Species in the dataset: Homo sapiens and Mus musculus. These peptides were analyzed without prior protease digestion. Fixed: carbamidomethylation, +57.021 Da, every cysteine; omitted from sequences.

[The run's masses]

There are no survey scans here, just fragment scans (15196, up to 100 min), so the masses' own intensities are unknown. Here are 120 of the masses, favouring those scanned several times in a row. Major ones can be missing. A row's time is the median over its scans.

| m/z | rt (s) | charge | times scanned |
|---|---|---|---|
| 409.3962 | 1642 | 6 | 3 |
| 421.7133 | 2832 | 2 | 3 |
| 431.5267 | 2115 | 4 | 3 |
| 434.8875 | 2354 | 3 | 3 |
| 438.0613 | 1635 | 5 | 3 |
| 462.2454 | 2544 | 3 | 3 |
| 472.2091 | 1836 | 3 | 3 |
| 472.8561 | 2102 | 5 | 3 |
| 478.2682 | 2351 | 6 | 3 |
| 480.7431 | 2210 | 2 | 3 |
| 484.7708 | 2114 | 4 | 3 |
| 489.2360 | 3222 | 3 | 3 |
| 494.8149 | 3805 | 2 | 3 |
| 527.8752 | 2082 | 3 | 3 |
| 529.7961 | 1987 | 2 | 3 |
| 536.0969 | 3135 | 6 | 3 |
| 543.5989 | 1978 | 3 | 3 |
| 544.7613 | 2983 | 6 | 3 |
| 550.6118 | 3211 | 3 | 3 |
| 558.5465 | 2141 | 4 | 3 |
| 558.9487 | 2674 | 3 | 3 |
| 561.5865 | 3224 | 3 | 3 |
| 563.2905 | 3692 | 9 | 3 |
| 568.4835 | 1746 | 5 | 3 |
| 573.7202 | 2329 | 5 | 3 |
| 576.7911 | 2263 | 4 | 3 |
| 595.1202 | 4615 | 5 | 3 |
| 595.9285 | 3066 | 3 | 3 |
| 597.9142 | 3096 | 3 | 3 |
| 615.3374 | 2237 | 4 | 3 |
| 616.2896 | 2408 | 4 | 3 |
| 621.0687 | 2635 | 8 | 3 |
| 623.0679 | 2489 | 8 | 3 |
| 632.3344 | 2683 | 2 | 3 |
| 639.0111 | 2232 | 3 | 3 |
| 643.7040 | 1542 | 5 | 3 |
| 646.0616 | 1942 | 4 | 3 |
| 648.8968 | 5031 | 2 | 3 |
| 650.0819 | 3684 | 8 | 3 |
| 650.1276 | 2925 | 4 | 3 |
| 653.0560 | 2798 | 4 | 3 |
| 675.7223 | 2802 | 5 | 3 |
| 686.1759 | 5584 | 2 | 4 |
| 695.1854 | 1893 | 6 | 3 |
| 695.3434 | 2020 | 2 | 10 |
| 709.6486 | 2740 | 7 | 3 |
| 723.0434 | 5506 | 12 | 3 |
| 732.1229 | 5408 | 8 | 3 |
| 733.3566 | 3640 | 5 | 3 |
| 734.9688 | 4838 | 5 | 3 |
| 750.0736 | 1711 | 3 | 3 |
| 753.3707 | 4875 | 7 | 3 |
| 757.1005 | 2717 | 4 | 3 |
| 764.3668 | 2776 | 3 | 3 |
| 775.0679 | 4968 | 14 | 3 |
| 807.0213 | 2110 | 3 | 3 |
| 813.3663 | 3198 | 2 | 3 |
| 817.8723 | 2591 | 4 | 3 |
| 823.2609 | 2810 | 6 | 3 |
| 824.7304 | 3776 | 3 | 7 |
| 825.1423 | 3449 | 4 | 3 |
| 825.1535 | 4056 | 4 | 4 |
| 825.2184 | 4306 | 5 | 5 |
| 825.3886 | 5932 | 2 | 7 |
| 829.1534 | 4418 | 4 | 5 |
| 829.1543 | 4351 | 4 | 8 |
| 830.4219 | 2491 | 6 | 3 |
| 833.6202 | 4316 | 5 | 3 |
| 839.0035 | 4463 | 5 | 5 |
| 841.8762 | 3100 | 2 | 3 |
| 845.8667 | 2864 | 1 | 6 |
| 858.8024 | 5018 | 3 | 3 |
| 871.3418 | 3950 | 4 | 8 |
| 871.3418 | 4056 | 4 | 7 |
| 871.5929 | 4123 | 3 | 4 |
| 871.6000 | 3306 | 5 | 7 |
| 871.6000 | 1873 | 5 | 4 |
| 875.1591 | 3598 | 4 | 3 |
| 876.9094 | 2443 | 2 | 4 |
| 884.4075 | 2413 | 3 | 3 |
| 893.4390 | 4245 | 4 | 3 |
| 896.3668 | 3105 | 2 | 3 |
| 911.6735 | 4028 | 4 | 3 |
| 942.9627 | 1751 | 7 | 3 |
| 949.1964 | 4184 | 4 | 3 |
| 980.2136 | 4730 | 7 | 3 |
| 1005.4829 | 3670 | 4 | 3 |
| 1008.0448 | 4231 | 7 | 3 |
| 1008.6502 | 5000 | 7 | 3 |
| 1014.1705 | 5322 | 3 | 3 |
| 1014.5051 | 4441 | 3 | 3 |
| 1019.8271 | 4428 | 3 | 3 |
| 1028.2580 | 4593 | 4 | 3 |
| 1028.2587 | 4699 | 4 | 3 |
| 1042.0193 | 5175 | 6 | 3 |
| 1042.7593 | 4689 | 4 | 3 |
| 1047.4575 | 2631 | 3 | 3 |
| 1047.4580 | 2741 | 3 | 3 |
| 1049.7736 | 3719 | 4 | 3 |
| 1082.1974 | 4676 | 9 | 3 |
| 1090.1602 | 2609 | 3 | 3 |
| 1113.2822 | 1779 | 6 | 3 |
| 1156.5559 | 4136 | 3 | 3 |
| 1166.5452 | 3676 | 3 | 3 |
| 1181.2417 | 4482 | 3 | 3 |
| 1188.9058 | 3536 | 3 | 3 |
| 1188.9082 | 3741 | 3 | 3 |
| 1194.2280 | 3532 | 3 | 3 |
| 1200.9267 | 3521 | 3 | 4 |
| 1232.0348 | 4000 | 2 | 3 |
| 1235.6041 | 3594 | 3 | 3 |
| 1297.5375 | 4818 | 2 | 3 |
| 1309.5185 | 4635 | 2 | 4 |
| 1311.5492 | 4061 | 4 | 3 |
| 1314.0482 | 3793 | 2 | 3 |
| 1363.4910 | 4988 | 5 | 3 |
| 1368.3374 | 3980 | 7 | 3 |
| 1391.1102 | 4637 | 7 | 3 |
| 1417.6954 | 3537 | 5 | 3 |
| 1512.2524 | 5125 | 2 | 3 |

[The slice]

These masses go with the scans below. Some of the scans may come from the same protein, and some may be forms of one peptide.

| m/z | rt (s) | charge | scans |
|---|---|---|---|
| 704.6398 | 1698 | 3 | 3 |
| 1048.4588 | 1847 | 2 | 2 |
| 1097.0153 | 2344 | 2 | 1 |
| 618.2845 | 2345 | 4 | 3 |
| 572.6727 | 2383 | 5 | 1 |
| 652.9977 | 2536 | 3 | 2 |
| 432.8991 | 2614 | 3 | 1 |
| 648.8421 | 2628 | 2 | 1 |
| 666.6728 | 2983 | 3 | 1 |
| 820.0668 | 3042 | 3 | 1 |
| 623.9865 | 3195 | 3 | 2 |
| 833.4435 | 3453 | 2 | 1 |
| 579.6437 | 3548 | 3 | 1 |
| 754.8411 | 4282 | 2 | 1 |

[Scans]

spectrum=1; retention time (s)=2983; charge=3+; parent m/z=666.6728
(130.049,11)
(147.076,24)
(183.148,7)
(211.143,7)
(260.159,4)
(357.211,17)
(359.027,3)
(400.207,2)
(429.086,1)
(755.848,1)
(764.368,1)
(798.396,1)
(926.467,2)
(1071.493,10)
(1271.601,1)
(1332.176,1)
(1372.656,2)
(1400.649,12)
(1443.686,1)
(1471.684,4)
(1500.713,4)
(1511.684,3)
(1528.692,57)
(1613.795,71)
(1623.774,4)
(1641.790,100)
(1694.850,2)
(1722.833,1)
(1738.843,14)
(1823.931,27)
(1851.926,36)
Fragment ions: 147.076 [y1 +Q], 260.159 [y2 +L], 357.211 [y3 +P], 400.207 [b3 +GWR], 1071.493 [b9], 1271.601 [b11 +SL], 1400.649 [b12 +E], 1471.684 [b13 +A], 1641.790 [b15 +GL], 1738.843 [b16 +P], 1851.926 [b17 +L], 926.467 [b17^2], 130.049 [y1-NH3], 1511.684 [b14-NH3], 755.848 [b14-H2O^2], 1623.774 [b15-H2O], 1372.656 [a12], 1443.686 [a13], 1613.795 [a15], 1823.931 [a17], 183.148 [internal LP-CO], 211.143 [internal LP]
Sequence: GWRPSSREDSLEAGLPLQ (99%)
Protein: Chromogranin-A (CHGA, P10645, Homo sapiens)

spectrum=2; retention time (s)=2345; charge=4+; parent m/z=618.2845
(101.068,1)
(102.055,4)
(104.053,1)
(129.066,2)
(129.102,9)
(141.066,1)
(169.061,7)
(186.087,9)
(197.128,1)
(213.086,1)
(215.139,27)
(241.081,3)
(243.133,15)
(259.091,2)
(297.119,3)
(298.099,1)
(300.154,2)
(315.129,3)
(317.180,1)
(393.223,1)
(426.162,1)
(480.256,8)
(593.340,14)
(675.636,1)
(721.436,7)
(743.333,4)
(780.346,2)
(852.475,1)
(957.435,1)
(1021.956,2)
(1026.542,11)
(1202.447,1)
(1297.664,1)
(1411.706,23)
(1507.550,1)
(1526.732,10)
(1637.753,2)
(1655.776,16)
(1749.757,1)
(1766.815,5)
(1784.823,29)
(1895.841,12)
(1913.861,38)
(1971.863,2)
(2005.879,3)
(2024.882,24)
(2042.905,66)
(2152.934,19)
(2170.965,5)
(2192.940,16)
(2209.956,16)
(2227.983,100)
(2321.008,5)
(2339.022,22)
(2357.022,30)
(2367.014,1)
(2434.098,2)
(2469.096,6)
Fragment ions: 393.223 [y3 +FRA], 480.256 [y4 +S], 593.340 [y5 +L], 721.436 [y6 +K], 852.475 [y7 +M], 1026.542 [y9 +SS], 1297.664 [y11 +RD], 1411.706 [y12 +N], 1526.732 [y13 +D], 1655.776 [y14 +E], 1784.823 [y15 +E], 1913.861 [y16 +E], 957.435 [y16^2], 2042.905 [y17 +E], 1021.956 [y17^2], 2170.965 [y18 +Q], 2227.983 [y19 +G], 743.333 [y19^3], 2357.022 [y20 +E], 243.133 [b2 +LE], 300.154 [b3 +G], 1637.753 [y14-H2O], 1766.815 [y15-H2O], 1895.841 [y16-H2O], 2024.882 [y17-H2O], 2152.934 [y18-H2O], 2209.956 [y19-H2O], 2339.022 [y20-H2O], 215.139 [a2], 186.087 [internal GQ], 241.081 [internal EE-H2O], 259.091 [internal EE], 297.119 [internal EGQ-H2O], 315.129 [internal EGQ], 102.055 [imm E], 104.053 [imm M]
Sequence: LEGQEEEEDNRDSSMKLSFRA (99%)
Protein: Chromogranin-A (CHGA, P10645, Homo sapiens)

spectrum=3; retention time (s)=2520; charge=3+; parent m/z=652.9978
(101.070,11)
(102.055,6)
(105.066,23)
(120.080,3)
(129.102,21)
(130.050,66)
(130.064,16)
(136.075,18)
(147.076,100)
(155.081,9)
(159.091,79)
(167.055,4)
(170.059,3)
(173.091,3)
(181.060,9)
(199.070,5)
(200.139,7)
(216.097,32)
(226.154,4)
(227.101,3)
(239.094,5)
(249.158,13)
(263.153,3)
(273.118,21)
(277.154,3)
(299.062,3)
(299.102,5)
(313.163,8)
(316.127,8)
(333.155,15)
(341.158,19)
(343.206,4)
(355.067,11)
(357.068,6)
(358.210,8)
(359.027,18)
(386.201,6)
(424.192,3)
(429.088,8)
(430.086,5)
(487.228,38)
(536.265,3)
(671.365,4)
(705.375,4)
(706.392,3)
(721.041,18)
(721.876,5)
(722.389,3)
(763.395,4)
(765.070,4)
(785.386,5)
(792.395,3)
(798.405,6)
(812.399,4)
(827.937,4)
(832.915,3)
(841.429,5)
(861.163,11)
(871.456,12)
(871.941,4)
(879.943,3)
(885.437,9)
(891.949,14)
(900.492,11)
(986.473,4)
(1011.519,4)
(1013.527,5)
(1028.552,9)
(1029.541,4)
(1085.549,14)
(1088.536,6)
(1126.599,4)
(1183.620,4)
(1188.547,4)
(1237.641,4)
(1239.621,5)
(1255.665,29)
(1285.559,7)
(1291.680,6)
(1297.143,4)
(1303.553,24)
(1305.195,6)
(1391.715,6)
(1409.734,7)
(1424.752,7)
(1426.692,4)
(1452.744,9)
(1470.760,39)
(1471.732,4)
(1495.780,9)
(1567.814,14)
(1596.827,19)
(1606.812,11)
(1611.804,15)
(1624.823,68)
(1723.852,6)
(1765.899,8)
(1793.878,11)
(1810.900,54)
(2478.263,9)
Fragment ions: 147.076 [y1 +Q], 333.155 [y2 +W], 487.228 [y4 +PG], 871.456 [y16^2], 216.097 [b2 +SQ], 273.118 [b3 +G], 386.201 [b4 +L], 885.437 [b8], 1013.527 [b9 +K], 671.365 [b13^2], 1470.760 [b14 +E], 1567.814 [b15 +P], 1624.823 [b16 +G], 1810.900 [b17 +W], 130.050 [y1-NH3], 316.127 [y2-NH3], 1723.852 [y16-H2O], 199.070 [b2-NH3], 1452.744 [b14-H2O], 1606.812 [b16-H2O], 1793.878 [b17-NH3], 358.210 [a4], 1596.827 [a16], 155.081 [internal PG], 227.101 [internal EP], 341.158 [internal PGW], 101.070 [imm Q], 102.055 [imm E], 159.091 [imm W]
Sequence: SQGLVDREKGLSAEPGWQ (99%)
Protein: Chromogranin-A (CHGA, P10645, Homo sapiens)

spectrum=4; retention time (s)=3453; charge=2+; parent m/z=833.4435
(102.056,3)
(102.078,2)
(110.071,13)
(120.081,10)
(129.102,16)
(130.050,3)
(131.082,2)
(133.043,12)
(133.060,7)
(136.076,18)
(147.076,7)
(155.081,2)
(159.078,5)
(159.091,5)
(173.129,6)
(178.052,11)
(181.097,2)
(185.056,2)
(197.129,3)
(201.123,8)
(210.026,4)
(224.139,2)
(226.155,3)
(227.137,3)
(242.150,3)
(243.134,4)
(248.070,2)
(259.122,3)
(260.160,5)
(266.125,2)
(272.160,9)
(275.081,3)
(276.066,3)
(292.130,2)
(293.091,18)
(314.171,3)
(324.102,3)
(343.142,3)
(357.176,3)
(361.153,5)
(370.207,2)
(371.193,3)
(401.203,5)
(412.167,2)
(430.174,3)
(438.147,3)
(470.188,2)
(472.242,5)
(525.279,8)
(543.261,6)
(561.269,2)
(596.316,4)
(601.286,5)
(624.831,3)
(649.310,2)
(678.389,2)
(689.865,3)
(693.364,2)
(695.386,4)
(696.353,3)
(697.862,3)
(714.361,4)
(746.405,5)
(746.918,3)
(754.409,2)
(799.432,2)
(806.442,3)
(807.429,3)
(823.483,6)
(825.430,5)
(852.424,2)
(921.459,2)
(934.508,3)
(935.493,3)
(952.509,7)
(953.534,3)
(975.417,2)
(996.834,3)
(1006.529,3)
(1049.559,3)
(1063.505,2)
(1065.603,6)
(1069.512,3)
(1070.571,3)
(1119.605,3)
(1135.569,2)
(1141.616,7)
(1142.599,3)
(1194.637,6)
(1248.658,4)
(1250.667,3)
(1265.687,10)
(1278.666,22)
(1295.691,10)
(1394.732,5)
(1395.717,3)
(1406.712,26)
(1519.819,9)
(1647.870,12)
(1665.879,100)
Fragment ions: 147.076 [y1 +Q], 260.160 [y2 +L], 525.279 [y4 +HQ], 596.316 [y5 +A], 695.386 [y6 +V], 823.483 [y7 +K], 952.509 [y8 +E], 1065.603 [y9 +L], 1194.637 [y10 +E], 1265.687 [y11 +A], 1394.732 [y12 +E], 697.862 [y12^2], 754.409 [y13^2 +I], 159.078 [b2 +SA], 272.160 [b3 +I], 401.203 [b4 +E], 472.242 [b5 +A], 601.286 [b6 +E], 714.361 [b7 +L], 1070.571 [b10 +EKV], 1141.616 [b11 +A], 1278.666 [b12 +H], 1406.712 [b13 +Q], 1519.819 [b14 +L], 130.050 [y1-NH3], 242.150 [y2-H2O], 243.134 [y2-NH3], 370.207 [y3-H2O], 371.193 [y3-NH3], 806.442 [y7-NH3], 934.508 [y8-H2O], 935.493 [y8-NH3], 1248.658 [y11-NH3], 624.831 [y11-NH3^2], 696.353 [b7-H2O], 131.082 [a2], 1250.667 [a12], 1665.879 [parent], 314.171 [internal AIE], 102.056 [imm E], 110.071 [imm H]
Sequence: SAIEAELEKVAHQLQ (99%)
Protein: Chromogranin-A (CHGA, P10645, Homo sapiens)

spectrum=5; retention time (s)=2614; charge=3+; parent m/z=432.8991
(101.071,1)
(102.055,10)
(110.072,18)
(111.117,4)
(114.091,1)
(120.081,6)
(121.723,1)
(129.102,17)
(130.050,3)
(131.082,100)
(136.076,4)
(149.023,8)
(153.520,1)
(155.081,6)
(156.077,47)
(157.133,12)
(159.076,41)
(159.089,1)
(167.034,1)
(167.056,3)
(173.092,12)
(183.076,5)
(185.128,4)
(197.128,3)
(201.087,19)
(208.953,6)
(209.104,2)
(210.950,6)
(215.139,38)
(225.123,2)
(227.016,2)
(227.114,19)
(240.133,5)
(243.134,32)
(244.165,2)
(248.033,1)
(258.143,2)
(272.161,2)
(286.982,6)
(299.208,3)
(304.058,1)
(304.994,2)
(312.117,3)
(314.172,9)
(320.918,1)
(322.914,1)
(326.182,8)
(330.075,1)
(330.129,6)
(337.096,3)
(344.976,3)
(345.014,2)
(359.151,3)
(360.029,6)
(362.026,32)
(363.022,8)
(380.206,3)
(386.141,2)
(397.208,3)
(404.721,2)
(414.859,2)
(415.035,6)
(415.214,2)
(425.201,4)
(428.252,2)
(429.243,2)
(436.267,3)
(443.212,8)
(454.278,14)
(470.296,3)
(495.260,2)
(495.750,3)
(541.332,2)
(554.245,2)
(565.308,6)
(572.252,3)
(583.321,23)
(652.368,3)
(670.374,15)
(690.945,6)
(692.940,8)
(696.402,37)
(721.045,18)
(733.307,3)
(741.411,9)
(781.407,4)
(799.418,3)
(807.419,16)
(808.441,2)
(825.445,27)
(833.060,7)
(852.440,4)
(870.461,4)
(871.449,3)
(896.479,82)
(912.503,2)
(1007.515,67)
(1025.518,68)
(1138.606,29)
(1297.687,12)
Relative to scan 4, this peptide measures about 369.20 Da lighter. The peaks in common include scan 4's b2 and b3. Moved by the same mass: that scan's y4 to 156.077 (y1 here), y5 to 227.114 (y2 here), y6 to 326.182 (y3 here), y7 to 454.278 (y4 here), y8 to 583.321 (y5 here).
Fragment ions: 156.077 [y1 +H], 227.114 [y2 +A], 326.182 [y3 +V], 454.278 [y4 +K], 583.321 [y5 +E], 696.402 [y6 +L], 825.445 [y7 +E], 896.479 [y8 +A], 1025.518 [y9 +E], 1138.606 [y10 +I], 380.206 [y10^3], 159.076 [b2 +SA], 272.161 [b3 +I], 209.104 [y2-H2O], 436.267 [y4-H2O], 565.308 [y5-H2O], 404.721 [y7-NH3^2], 1007.515 [y9-H2O], 131.082 [a2], 244.165 [a3], 157.133 [internal AI-CO], 173.092 [internal EA-CO], 183.076 [internal EA-H2O], 185.128 [internal AI], 201.087 [internal EA], 215.139 [internal IE-CO], 225.123 [internal IE-H2O], 240.133 [internal EK-H2O], 243.134 [internal IE], 258.143 [internal EK], 299.208 [internal KVA], 312.117 [internal EAE-H2O], 314.172 [internal AIE], 330.129 [internal EAE], 428.252 [internal EKVA], 443.212 [internal IEAE], 470.296 [internal LEKV], 102.055 [imm E], 110.072 [imm H]
Sequence: SAIEAELEKVAH (99%)
Protein: Chromogranin-A (CHGA, P10645, Homo sapiens)

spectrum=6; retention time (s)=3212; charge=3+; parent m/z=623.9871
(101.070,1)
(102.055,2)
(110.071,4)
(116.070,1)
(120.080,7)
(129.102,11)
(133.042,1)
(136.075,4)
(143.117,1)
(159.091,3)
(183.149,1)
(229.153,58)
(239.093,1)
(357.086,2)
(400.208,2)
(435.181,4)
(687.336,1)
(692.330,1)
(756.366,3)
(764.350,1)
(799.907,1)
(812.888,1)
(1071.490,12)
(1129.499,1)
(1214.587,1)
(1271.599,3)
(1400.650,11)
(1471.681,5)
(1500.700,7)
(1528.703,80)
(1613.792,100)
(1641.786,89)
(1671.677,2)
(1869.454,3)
Relative to scan 1, this peptide measures about 128.06 Da lighter. Shared peaks include that scan's b3, b9, b11, b12, b13 and b15. Moved by the same mass: scan 1's y3 to 229.153 (y2 here).
Fragment ions: 229.153 [y2 +PL], 400.208 [b3 +GWR], 1071.490 [b9], 1271.599 [b11 +SL], 1400.650 [b12 +E], 1471.681 [b13 +A], 1528.703 [b14 +G], 1641.786 [b15 +L], 812.888 [b15-NH3^2], 1500.700 [a14], 1613.792 [a15], 102.055 [imm E], 159.091 [imm W]
Sequence: GWRPSSREDSLEAGLPL (99%)
Protein: Chromogranin-A (CHGA, P10645, Homo sapiens)

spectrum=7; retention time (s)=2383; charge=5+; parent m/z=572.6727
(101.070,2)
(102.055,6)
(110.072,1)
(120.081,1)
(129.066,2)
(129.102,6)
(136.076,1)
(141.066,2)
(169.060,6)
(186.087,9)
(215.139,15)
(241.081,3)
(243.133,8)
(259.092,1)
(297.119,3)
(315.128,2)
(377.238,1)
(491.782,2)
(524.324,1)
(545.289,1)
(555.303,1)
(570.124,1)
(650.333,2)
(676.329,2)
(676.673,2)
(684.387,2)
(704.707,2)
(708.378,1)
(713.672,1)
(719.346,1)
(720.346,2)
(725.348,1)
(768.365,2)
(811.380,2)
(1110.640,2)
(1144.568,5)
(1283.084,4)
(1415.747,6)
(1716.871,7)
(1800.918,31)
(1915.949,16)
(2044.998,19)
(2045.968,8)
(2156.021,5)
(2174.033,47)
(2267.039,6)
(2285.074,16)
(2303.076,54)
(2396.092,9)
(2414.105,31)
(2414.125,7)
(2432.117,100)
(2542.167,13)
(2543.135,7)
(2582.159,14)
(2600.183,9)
Compared with scan 2, this peptide measures about 389.22 Da heavier. Recurring here: scan 2's b2. Moved by the same mass: that scan's y6 to 1110.640 (y9 here), y9 to 1415.747 (y12 here), y12 to 1800.918 (y15 here), y13 to 1915.949 (y16 here), y14 to 2044.998 (y17 here).
Fragment ions: 491.782 [y8^2], 1110.640 [y9 +K], 1415.747 [y12 +SSM], 708.378 [y12^2], 1800.918 [y15 +NRD], 1915.949 [y16 +D], 2044.998 [y17 +E], 2174.033 [y18 +E], 725.348 [y18^3], 2303.076 [y19 +E], 768.365 [y19^3], 2432.117 [y20 +E], 811.380 [y20^3], 243.133 [b2 +LE], 2156.021 [y18-H2O], 2285.074 [y19-H2O], 2414.105 [y20-H2O], 2542.167 [y21-H2O], 2543.135 [y21-NH3], 2600.183 [y22-NH3], 215.139 [a2], 186.087 [internal GQ], 241.081 [internal EE-H2O], 259.092 [internal EE], 297.119 [internal EGQ-H2O], 315.128 [internal EGQ], 101.070 [imm Q], 102.055 [imm E], 120.081 [imm F], 136.076 [imm Y]
Sequence: LEGQEEEEDNRDSSMKLSFRARAY-[-0.9840] (90%)
Protein: Chromogranin-A (CHGA, P10645, Homo sapiens)

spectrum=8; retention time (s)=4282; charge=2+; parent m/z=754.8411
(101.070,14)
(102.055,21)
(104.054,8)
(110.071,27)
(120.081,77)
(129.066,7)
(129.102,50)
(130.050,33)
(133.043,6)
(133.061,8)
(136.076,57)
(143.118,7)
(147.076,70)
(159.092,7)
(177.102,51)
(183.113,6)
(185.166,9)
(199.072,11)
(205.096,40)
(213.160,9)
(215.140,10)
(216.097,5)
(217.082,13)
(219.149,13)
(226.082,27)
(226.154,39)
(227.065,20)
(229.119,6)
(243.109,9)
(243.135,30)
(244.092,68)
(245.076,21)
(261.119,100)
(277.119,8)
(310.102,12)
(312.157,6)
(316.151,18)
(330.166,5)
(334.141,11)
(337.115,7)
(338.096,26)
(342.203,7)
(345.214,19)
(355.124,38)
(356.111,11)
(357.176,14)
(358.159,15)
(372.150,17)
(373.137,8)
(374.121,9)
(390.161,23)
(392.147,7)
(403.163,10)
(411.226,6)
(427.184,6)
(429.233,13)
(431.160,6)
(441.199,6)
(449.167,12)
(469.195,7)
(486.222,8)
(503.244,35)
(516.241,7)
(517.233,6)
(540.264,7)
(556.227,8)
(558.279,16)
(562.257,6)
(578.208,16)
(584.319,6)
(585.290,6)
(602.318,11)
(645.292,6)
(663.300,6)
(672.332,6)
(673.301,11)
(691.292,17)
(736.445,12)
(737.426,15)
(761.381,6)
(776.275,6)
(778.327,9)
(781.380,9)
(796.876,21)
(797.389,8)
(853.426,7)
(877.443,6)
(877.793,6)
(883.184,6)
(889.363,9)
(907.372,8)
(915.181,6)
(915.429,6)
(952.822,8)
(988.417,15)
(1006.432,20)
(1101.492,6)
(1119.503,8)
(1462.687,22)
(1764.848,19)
Fragment ions: 147.076 [y1 +Q], 261.119 [y2 +N], 390.161 [y3 +E], 503.244 [y4 +L], 602.318 [y5 +V], 205.096 [b2 +GF], 334.141 [b3 +E], 449.167 [b4 +D], 578.208 [b5 +E], 691.292 [b6 +L], 778.327 [b7 +S], 907.372 [b8 +E], 1006.432 [b9 +V], 129.066 [y1-H2O], 130.050 [y1-NH3], 243.109 [y2-H2O], 244.092 [y2-NH3], 372.150 [y3-H2O], 373.137 [y3-NH3], 486.222 [y4-NH3], 585.290 [y5-NH3], 431.160 [b4-H2O], 889.363 [b8-H2O], 988.417 [b9-H2O], 177.102 [a2], 663.300 [a6], 185.166 [internal VL-CO], 199.072 [internal SE-H2O], 213.160 [internal VL], 215.140 [internal EL-CO], 217.082 [internal SE], 227.065 [internal ED-H2O], 229.119 [internal EV], 243.135 [internal EL], 245.076 [internal ED], 277.119 [internal FE], 312.157 [internal ELS-H2O], 316.151 [internal SEV], 330.166 [internal ELS], 342.203 [internal EVL], 357.176 [internal LEN], 358.159 [internal DEL], 374.121 [internal EDE], 392.147 [internal FED], 429.233 [internal LSEV], 101.070 [imm Q], 102.055 [imm E], 120.081 [imm F]
Sequence: GFEDELSEVLENQ (99%)
Protein: Chromogranin-A (CHGA, P10645, Homo sapiens)

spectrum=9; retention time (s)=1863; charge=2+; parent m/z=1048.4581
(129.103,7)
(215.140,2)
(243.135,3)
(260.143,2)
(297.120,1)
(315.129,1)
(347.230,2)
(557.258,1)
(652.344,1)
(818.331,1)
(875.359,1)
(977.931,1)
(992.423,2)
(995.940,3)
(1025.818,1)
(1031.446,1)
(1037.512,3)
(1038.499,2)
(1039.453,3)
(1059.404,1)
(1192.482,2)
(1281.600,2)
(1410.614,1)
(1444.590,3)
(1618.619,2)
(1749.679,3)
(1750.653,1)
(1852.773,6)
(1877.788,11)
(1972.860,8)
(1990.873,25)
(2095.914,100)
Relative to scan 2, this peptide measures about 374.21 Da lighter. Shared peaks include that scan's b2. Shifted by that mass: scan 2's y6 to 347.230 (y3 here), y9 to 652.344 (y6 here), y12 to 1037.512 (y9 here), y15 to 1410.614 (y12 here).
Fragment ions: 347.230 [y3 +KLS], 652.344 [y6 +SSM], 1037.512 [y9 +NRD], 1410.614 [y12 +EED], 243.135 [b2 +LE], 557.258 [b5 +GQE], 1059.404 [b9], 1444.590 [b12 +NRD], 1749.679 [b15 +SSM], 875.359 [b15^2], 1877.788 [b16 +K], 1990.873 [b17 +L], 995.940 [b17^2], 1972.860 [b17-H2O], 215.140 [a2], 1039.453 [parent-H2O^2], 2095.914 [parent], 297.120 [internal EGQ-H2O], 315.129 [internal EGQ]
Sequence: LEGQEEEEDNRDSSMKLS (99%)
Protein: Chromogranin-A (CHGA, P10645, Homo sapiens)

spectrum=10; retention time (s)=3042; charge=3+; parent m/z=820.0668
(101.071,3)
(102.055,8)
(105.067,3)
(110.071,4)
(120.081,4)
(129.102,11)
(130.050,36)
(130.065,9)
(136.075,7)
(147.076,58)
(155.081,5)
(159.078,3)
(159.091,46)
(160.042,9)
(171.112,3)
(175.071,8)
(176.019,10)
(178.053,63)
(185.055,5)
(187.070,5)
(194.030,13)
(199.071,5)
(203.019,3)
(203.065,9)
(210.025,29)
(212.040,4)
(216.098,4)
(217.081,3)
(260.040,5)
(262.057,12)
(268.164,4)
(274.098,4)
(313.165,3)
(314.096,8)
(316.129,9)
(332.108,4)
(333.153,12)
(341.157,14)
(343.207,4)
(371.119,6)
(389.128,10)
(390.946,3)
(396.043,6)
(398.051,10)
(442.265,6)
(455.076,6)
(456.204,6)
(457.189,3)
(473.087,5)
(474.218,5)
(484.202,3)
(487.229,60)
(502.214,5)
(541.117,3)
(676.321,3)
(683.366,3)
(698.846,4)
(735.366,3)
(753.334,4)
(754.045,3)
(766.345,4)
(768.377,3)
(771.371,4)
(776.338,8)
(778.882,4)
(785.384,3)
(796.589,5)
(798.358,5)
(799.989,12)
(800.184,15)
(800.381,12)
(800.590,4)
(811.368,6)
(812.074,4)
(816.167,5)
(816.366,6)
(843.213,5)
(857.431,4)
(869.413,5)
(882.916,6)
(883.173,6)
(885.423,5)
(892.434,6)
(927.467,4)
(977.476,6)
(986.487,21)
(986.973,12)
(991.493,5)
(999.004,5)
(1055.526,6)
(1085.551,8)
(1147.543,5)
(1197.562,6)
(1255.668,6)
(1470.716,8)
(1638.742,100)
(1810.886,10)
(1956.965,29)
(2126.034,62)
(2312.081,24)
Relative to scan 3, this peptide measures about 501.21 Da heavier. The peaks in common include scan 3's y1, y2 and y4. Shifted by that mass: scan 3's b16 to 2126.034 (b21 here), b17 to 2312.081 (b22 here).
Fragment ions: 147.076 [y1 +Q], 333.153 [y2 +W], 487.229 [y4 +PG], 1956.965 [y18], 203.065 [b2 +DS], 332.108 [b3 +E], 389.128 [b4 +G], 502.214 [b5 +L], 986.487 [b10], 2126.034 [b21], 2312.081 [b22 +W], 130.050 [y1-NH3], 316.129 [y2-NH3], 1055.526 [y10-NH3], 185.055 [b2-H2O], 314.096 [b3-H2O], 371.119 [b4-H2O], 484.202 [b5-H2O], 869.413 [b9-H2O], 977.476 [b19-H2O^2], 1147.543 [b22-H2O^2], 175.071 [a2], 474.218 [a5], 155.081 [internal PG], 171.112 [internal GL], 187.070 [internal EG], 199.071 [internal SE-H2O], 216.098 [internal SQ], 217.081 [internal SE], 341.157 [internal PGW], 101.071 [imm Q], 102.055 [imm E], 159.091 [imm W]
Sequence: DSEGLSQGLVDREKGLSAEPGWQ (90%)
Protein: Chromogranin-A (CHGA, P10645, Homo sapiens)

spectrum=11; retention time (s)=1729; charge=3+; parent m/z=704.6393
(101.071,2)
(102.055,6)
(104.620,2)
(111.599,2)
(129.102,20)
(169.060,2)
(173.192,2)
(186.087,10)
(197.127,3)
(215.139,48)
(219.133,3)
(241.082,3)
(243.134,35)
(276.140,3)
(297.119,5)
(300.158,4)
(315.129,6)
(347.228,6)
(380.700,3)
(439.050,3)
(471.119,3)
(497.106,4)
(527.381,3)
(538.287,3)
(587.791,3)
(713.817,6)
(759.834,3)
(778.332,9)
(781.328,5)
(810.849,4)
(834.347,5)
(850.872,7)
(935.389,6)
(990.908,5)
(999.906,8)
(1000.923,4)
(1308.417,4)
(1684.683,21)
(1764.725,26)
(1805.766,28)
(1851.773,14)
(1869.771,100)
Against scan 2, this peptide measures about 358.21 Da lighter. Recurring here: scan 2's b2 and b3. Shifted by that mass, divided by the ion's charge: that scan's y16^2 to 778.332 (y13^2 here), y17 to 1684.683 (y14 here), y19 to 1869.771 (y16 here).
Fragment ions: 219.133 [y2 +LS], 347.228 [y3 +K], 713.817 [y12^2], 778.332 [y13^2 +E], 1684.683 [y14 +E], 1869.771 [y16 +GQ], 935.389 [y16^2], 999.906 [y17^2 +E], 243.134 [b2 +LE], 300.158 [b3 +G], 834.347 [y14-NH3^2], 1805.766 [y16-CH4SO], 1851.773 [y16-H2O], 990.908 [y17-H2O^2], 215.139 [a2], 186.087 [internal GQ], 297.119 [internal EGQ-H2O], 315.129 [internal EGQ], 101.071 [imm Q], 102.055 [imm E]
Sequence: LEGQEEEEDNRDSSM[+15.9949]KLS (90%)
Protein: Chromogranin-A (CHGA, P10645, Homo sapiens)

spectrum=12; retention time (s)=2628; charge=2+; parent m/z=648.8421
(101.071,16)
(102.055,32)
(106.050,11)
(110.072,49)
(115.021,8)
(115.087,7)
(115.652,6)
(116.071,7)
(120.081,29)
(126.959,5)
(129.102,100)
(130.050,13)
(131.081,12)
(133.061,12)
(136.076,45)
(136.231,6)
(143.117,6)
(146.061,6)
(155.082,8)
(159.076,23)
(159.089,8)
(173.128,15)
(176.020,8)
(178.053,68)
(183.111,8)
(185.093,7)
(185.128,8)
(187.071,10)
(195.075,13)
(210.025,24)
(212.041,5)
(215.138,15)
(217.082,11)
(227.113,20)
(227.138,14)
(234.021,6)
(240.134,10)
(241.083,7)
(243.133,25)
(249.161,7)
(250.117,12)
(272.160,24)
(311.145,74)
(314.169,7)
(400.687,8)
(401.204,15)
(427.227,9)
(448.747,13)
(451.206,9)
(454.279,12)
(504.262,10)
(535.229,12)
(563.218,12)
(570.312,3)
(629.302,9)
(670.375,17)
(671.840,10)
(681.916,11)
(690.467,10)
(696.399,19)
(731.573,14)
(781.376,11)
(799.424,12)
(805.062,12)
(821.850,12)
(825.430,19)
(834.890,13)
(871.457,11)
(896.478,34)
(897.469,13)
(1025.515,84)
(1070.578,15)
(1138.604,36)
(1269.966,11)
The same neutral mass as scan 5, in a different charge state and at about the same time. Shared peaks include scan 5's b3, y2, y4, y6, y7, y8, y9 and y10.
Fragment ions: 227.113 [y2 +AH], 454.279 [y4 +KV], 696.399 [y6 +LE], 825.430 [y7 +E], 896.478 [y8 +A], 448.747 [y8^2], 1025.515 [y9 +E], 1138.604 [y10 +I], 159.076 [b2 +SA], 272.160 [b3 +I], 401.204 [b4 +E], 1070.578 [b10], 504.262 [y9-H2O^2], 131.081 [a2], 314.169 [internal AIE], 102.055 [imm E], 110.072 [imm H]
Sequence: SAIEAELEKVAH (99%)
Protein: Chromogranin-A (CHGA, P10645, Homo sapiens)

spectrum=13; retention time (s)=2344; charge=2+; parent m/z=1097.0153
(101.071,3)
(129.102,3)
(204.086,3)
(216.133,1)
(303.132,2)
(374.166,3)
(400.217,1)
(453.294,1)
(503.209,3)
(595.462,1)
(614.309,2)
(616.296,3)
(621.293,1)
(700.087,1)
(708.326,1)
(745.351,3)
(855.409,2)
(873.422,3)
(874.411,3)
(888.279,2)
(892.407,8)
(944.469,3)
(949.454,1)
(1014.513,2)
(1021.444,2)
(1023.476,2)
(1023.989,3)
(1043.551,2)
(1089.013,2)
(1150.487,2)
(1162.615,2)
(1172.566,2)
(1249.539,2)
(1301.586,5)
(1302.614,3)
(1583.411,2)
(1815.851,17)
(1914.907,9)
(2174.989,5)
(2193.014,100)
Fragment ions: 621.293 [y5], 708.326 [y6 +S], 892.407 [y8 +PS], 1021.444 [y9 +E], 1150.487 [y10 +E], 1249.539 [y11 +V], 303.132 [b3 +SSQ], 374.166 [b4 +A], 503.209 [b5 +E], 616.296 [b6 +L], 873.422 [b8 +KE], 944.469 [b9 +A], 1043.551 [b10 +V], 1172.566 [b11 +E], 1815.851 [b17], 1914.907 [b18 +V], 1023.476 [b19^2 +M], 874.411 [y8-H2O], 1302.614 [y12-H2O], 855.409 [b8-H2O], 949.454 [b18-NH3^2], 2193.014 [parent], 400.217 [internal PSSK], 614.309 [internal PSSKDV], 101.071 [imm Q]
Sequence: SSQAELKEAVEEPSSKDVME (99%)
Protein: Chromogranin-A (CHGA, P10645, Homo sapiens)

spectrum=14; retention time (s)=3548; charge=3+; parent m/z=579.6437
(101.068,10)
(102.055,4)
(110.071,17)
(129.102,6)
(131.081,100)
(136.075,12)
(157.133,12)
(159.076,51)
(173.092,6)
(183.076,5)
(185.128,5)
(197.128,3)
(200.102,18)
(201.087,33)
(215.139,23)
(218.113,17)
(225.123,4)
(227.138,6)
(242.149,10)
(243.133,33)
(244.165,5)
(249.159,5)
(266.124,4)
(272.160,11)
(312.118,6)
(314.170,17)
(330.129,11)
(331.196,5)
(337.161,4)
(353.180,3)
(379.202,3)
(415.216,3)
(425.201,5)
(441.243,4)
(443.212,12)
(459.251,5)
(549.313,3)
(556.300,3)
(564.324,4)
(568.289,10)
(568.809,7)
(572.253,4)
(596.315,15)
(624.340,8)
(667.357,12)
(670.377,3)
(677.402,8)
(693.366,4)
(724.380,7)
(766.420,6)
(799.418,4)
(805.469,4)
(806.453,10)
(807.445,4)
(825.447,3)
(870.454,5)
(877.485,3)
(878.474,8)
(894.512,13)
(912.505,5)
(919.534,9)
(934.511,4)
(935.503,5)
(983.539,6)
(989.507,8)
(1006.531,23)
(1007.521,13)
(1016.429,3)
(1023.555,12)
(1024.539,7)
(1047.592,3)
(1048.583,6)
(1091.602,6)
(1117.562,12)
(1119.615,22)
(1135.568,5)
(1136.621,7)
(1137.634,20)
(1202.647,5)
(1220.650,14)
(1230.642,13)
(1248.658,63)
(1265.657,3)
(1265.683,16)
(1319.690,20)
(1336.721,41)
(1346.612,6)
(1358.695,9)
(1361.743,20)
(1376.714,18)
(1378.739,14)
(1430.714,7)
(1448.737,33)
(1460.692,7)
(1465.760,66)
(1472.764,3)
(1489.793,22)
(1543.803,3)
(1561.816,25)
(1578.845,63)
Against scan 4, the neutral mass is about 71.04 Da heavier. Shared peaks include that scan's b2 and b3. Shifted by that mass: that scan's y1 to 218.113 (y2 here), y2 to 331.196 (y3 here), y4 to 596.315 (y5 here), y5 to 667.357 (y6 here), y6 to 766.420 (y7 here).
Fragment ions: 218.113 [y2 +QA], 331.196 [y3 +L], 459.251 [y4 +Q], 596.315 [y5 +H], 667.357 [y6 +A], 766.420 [y7 +V], 894.512 [y8 +K], 1023.555 [y9 +E], 1265.683 [y11 +EL], 1336.721 [y12 +A], 1465.760 [y13 +E], 1578.845 [y14 +I], 825.447 [y15^2 +A], 159.076 [b2 +SA], 272.160 [b3 +I], 200.102 [y2-H2O], 201.087 [y2-NH3], 314.170 [y3-NH3], 441.243 [y4-H2O], 877.485 [y8-NH3], 1006.531 [y9-NH3], 1119.615 [y10-NH3], 1248.658 [y11-NH3], 624.340 [y11-H2O^2], 1319.690 [y12-NH3], 1448.737 [y13-NH3], 724.380 [y13-H2O^2], 1561.816 [y14-NH3], 131.081 [a2], 244.165 [a3], 157.133 [internal AI-CO], 185.128 [internal AI], 215.139 [internal IE-CO], 225.123 [internal IE-H2O], 242.149 [internal QL], 243.133 [internal IE], 266.124 [internal HQ], 312.118 [internal EAE-H2O], 330.129 [internal EAE], 337.161 [internal AHQ], 443.212 [internal IEAE], 102.055 [imm E], 110.071 [imm H]
Sequence: SAIEAELEKVAHQLQA (99%)
Protein: Chromogranin-A (CHGA, P10645, Homo sapiens)

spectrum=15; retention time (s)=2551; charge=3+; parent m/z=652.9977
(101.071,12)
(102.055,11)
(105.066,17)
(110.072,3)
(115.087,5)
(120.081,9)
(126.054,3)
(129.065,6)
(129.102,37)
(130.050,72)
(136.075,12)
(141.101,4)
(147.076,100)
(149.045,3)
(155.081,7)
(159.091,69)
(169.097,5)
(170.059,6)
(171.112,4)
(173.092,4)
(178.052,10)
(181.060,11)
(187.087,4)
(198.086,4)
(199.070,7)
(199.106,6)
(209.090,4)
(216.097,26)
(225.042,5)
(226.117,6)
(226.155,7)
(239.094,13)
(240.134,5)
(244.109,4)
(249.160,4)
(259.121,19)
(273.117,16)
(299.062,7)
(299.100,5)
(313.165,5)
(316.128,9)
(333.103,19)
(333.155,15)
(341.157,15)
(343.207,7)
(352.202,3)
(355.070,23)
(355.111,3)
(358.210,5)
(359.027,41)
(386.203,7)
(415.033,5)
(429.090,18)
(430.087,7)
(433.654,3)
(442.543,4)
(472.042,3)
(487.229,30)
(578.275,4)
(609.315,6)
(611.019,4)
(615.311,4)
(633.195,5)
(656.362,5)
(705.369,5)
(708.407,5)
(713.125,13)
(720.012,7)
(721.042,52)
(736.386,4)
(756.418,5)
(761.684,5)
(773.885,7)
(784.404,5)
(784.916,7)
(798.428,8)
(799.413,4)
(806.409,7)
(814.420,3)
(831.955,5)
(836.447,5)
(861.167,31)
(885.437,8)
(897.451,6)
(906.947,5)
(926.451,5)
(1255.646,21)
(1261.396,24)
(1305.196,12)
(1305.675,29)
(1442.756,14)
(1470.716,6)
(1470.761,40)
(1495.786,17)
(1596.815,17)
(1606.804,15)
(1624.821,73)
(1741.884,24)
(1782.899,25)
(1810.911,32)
The same precursor as scan 3. The peaks in common include that scan's b4, b8, b14, b16, b17, y1, y2 and y4.
Fragment ions: 147.076 [y1 +Q], 333.155 [y2 +W], 487.229 [y4 +PG], 1741.884 [y16], 216.097 [b2 +SQ], 273.117 [b3 +G], 386.203 [b4 +L], 885.437 [b8], 1470.761 [b14], 784.404 [b15^2 +P], 1624.821 [b16 +G], 1810.911 [b17 +W], 129.065 [y1-H2O], 130.050 [y1-NH3], 316.128 [y2-NH3], 198.086 [b2-H2O], 199.070 [b2-NH3], 1606.804 [b16-H2O], 897.451 [b17-NH3^2], 358.210 [a4], 1442.756 [a14], 1782.899 [a17], 155.081 [internal PG], 171.112 [internal GL], 244.109 [internal GW], 341.157 [internal PGW], 101.071 [imm Q], 102.055 [imm E], 159.091 [imm W]
Sequence: SQGLVDREKGLSAEPGWQ (90%)
Protein: Chromogranin-A (CHGA, P10645, Homo sapiens)

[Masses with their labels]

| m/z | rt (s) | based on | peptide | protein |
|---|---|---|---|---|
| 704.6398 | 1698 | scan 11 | LEGQEEEEDNRDSSM[+15.9949]KLS | CHGA |
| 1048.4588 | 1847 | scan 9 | LEGQEEEEDNRDSSMKLS | CHGA |
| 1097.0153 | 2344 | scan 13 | SSQAELKEAVEEPSSKDVME | CHGA |
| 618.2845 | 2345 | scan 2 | LEGQEEEEDNRDSSMKLSFRA | CHGA |
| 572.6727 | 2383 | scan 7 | LEGQEEEEDNRDSSMKLSFRARAY-[-0.9840] | CHGA |
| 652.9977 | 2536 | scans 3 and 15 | SQGLVDREKGLSAEPGWQ | CHGA |
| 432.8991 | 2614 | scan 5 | SAIEAELEKVAH | CHGA |
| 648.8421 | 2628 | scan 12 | SAIEAELEKVAH | CHGA |
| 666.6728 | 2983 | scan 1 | GWRPSSREDSLEAGLPLQ | CHGA |
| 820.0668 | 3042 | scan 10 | DSEGLSQGLVDREKGLSAEPGWQ | CHGA |
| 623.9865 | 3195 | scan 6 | GWRPSSREDSLEAGLPL | CHGA |
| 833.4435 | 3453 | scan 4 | SAIEAELEKVAHQLQ | CHGA |
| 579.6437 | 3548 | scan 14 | SAIEAELEKVAHQLQA | CHGA |
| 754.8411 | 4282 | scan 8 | GFEDELSEVLENQ | CHGA |

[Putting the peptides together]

- Scans 1, 2, 3, 4, 5, 6, 7, 8, 9, 10, 11, 12, 13, 14 and 15: 12 peptides of Chromogranin-A (CHGA, P10645, Homo sapiens). These scans cover residues 99-131, 202-224, 358-381, 393-410 and 438-453 of its 457 residues.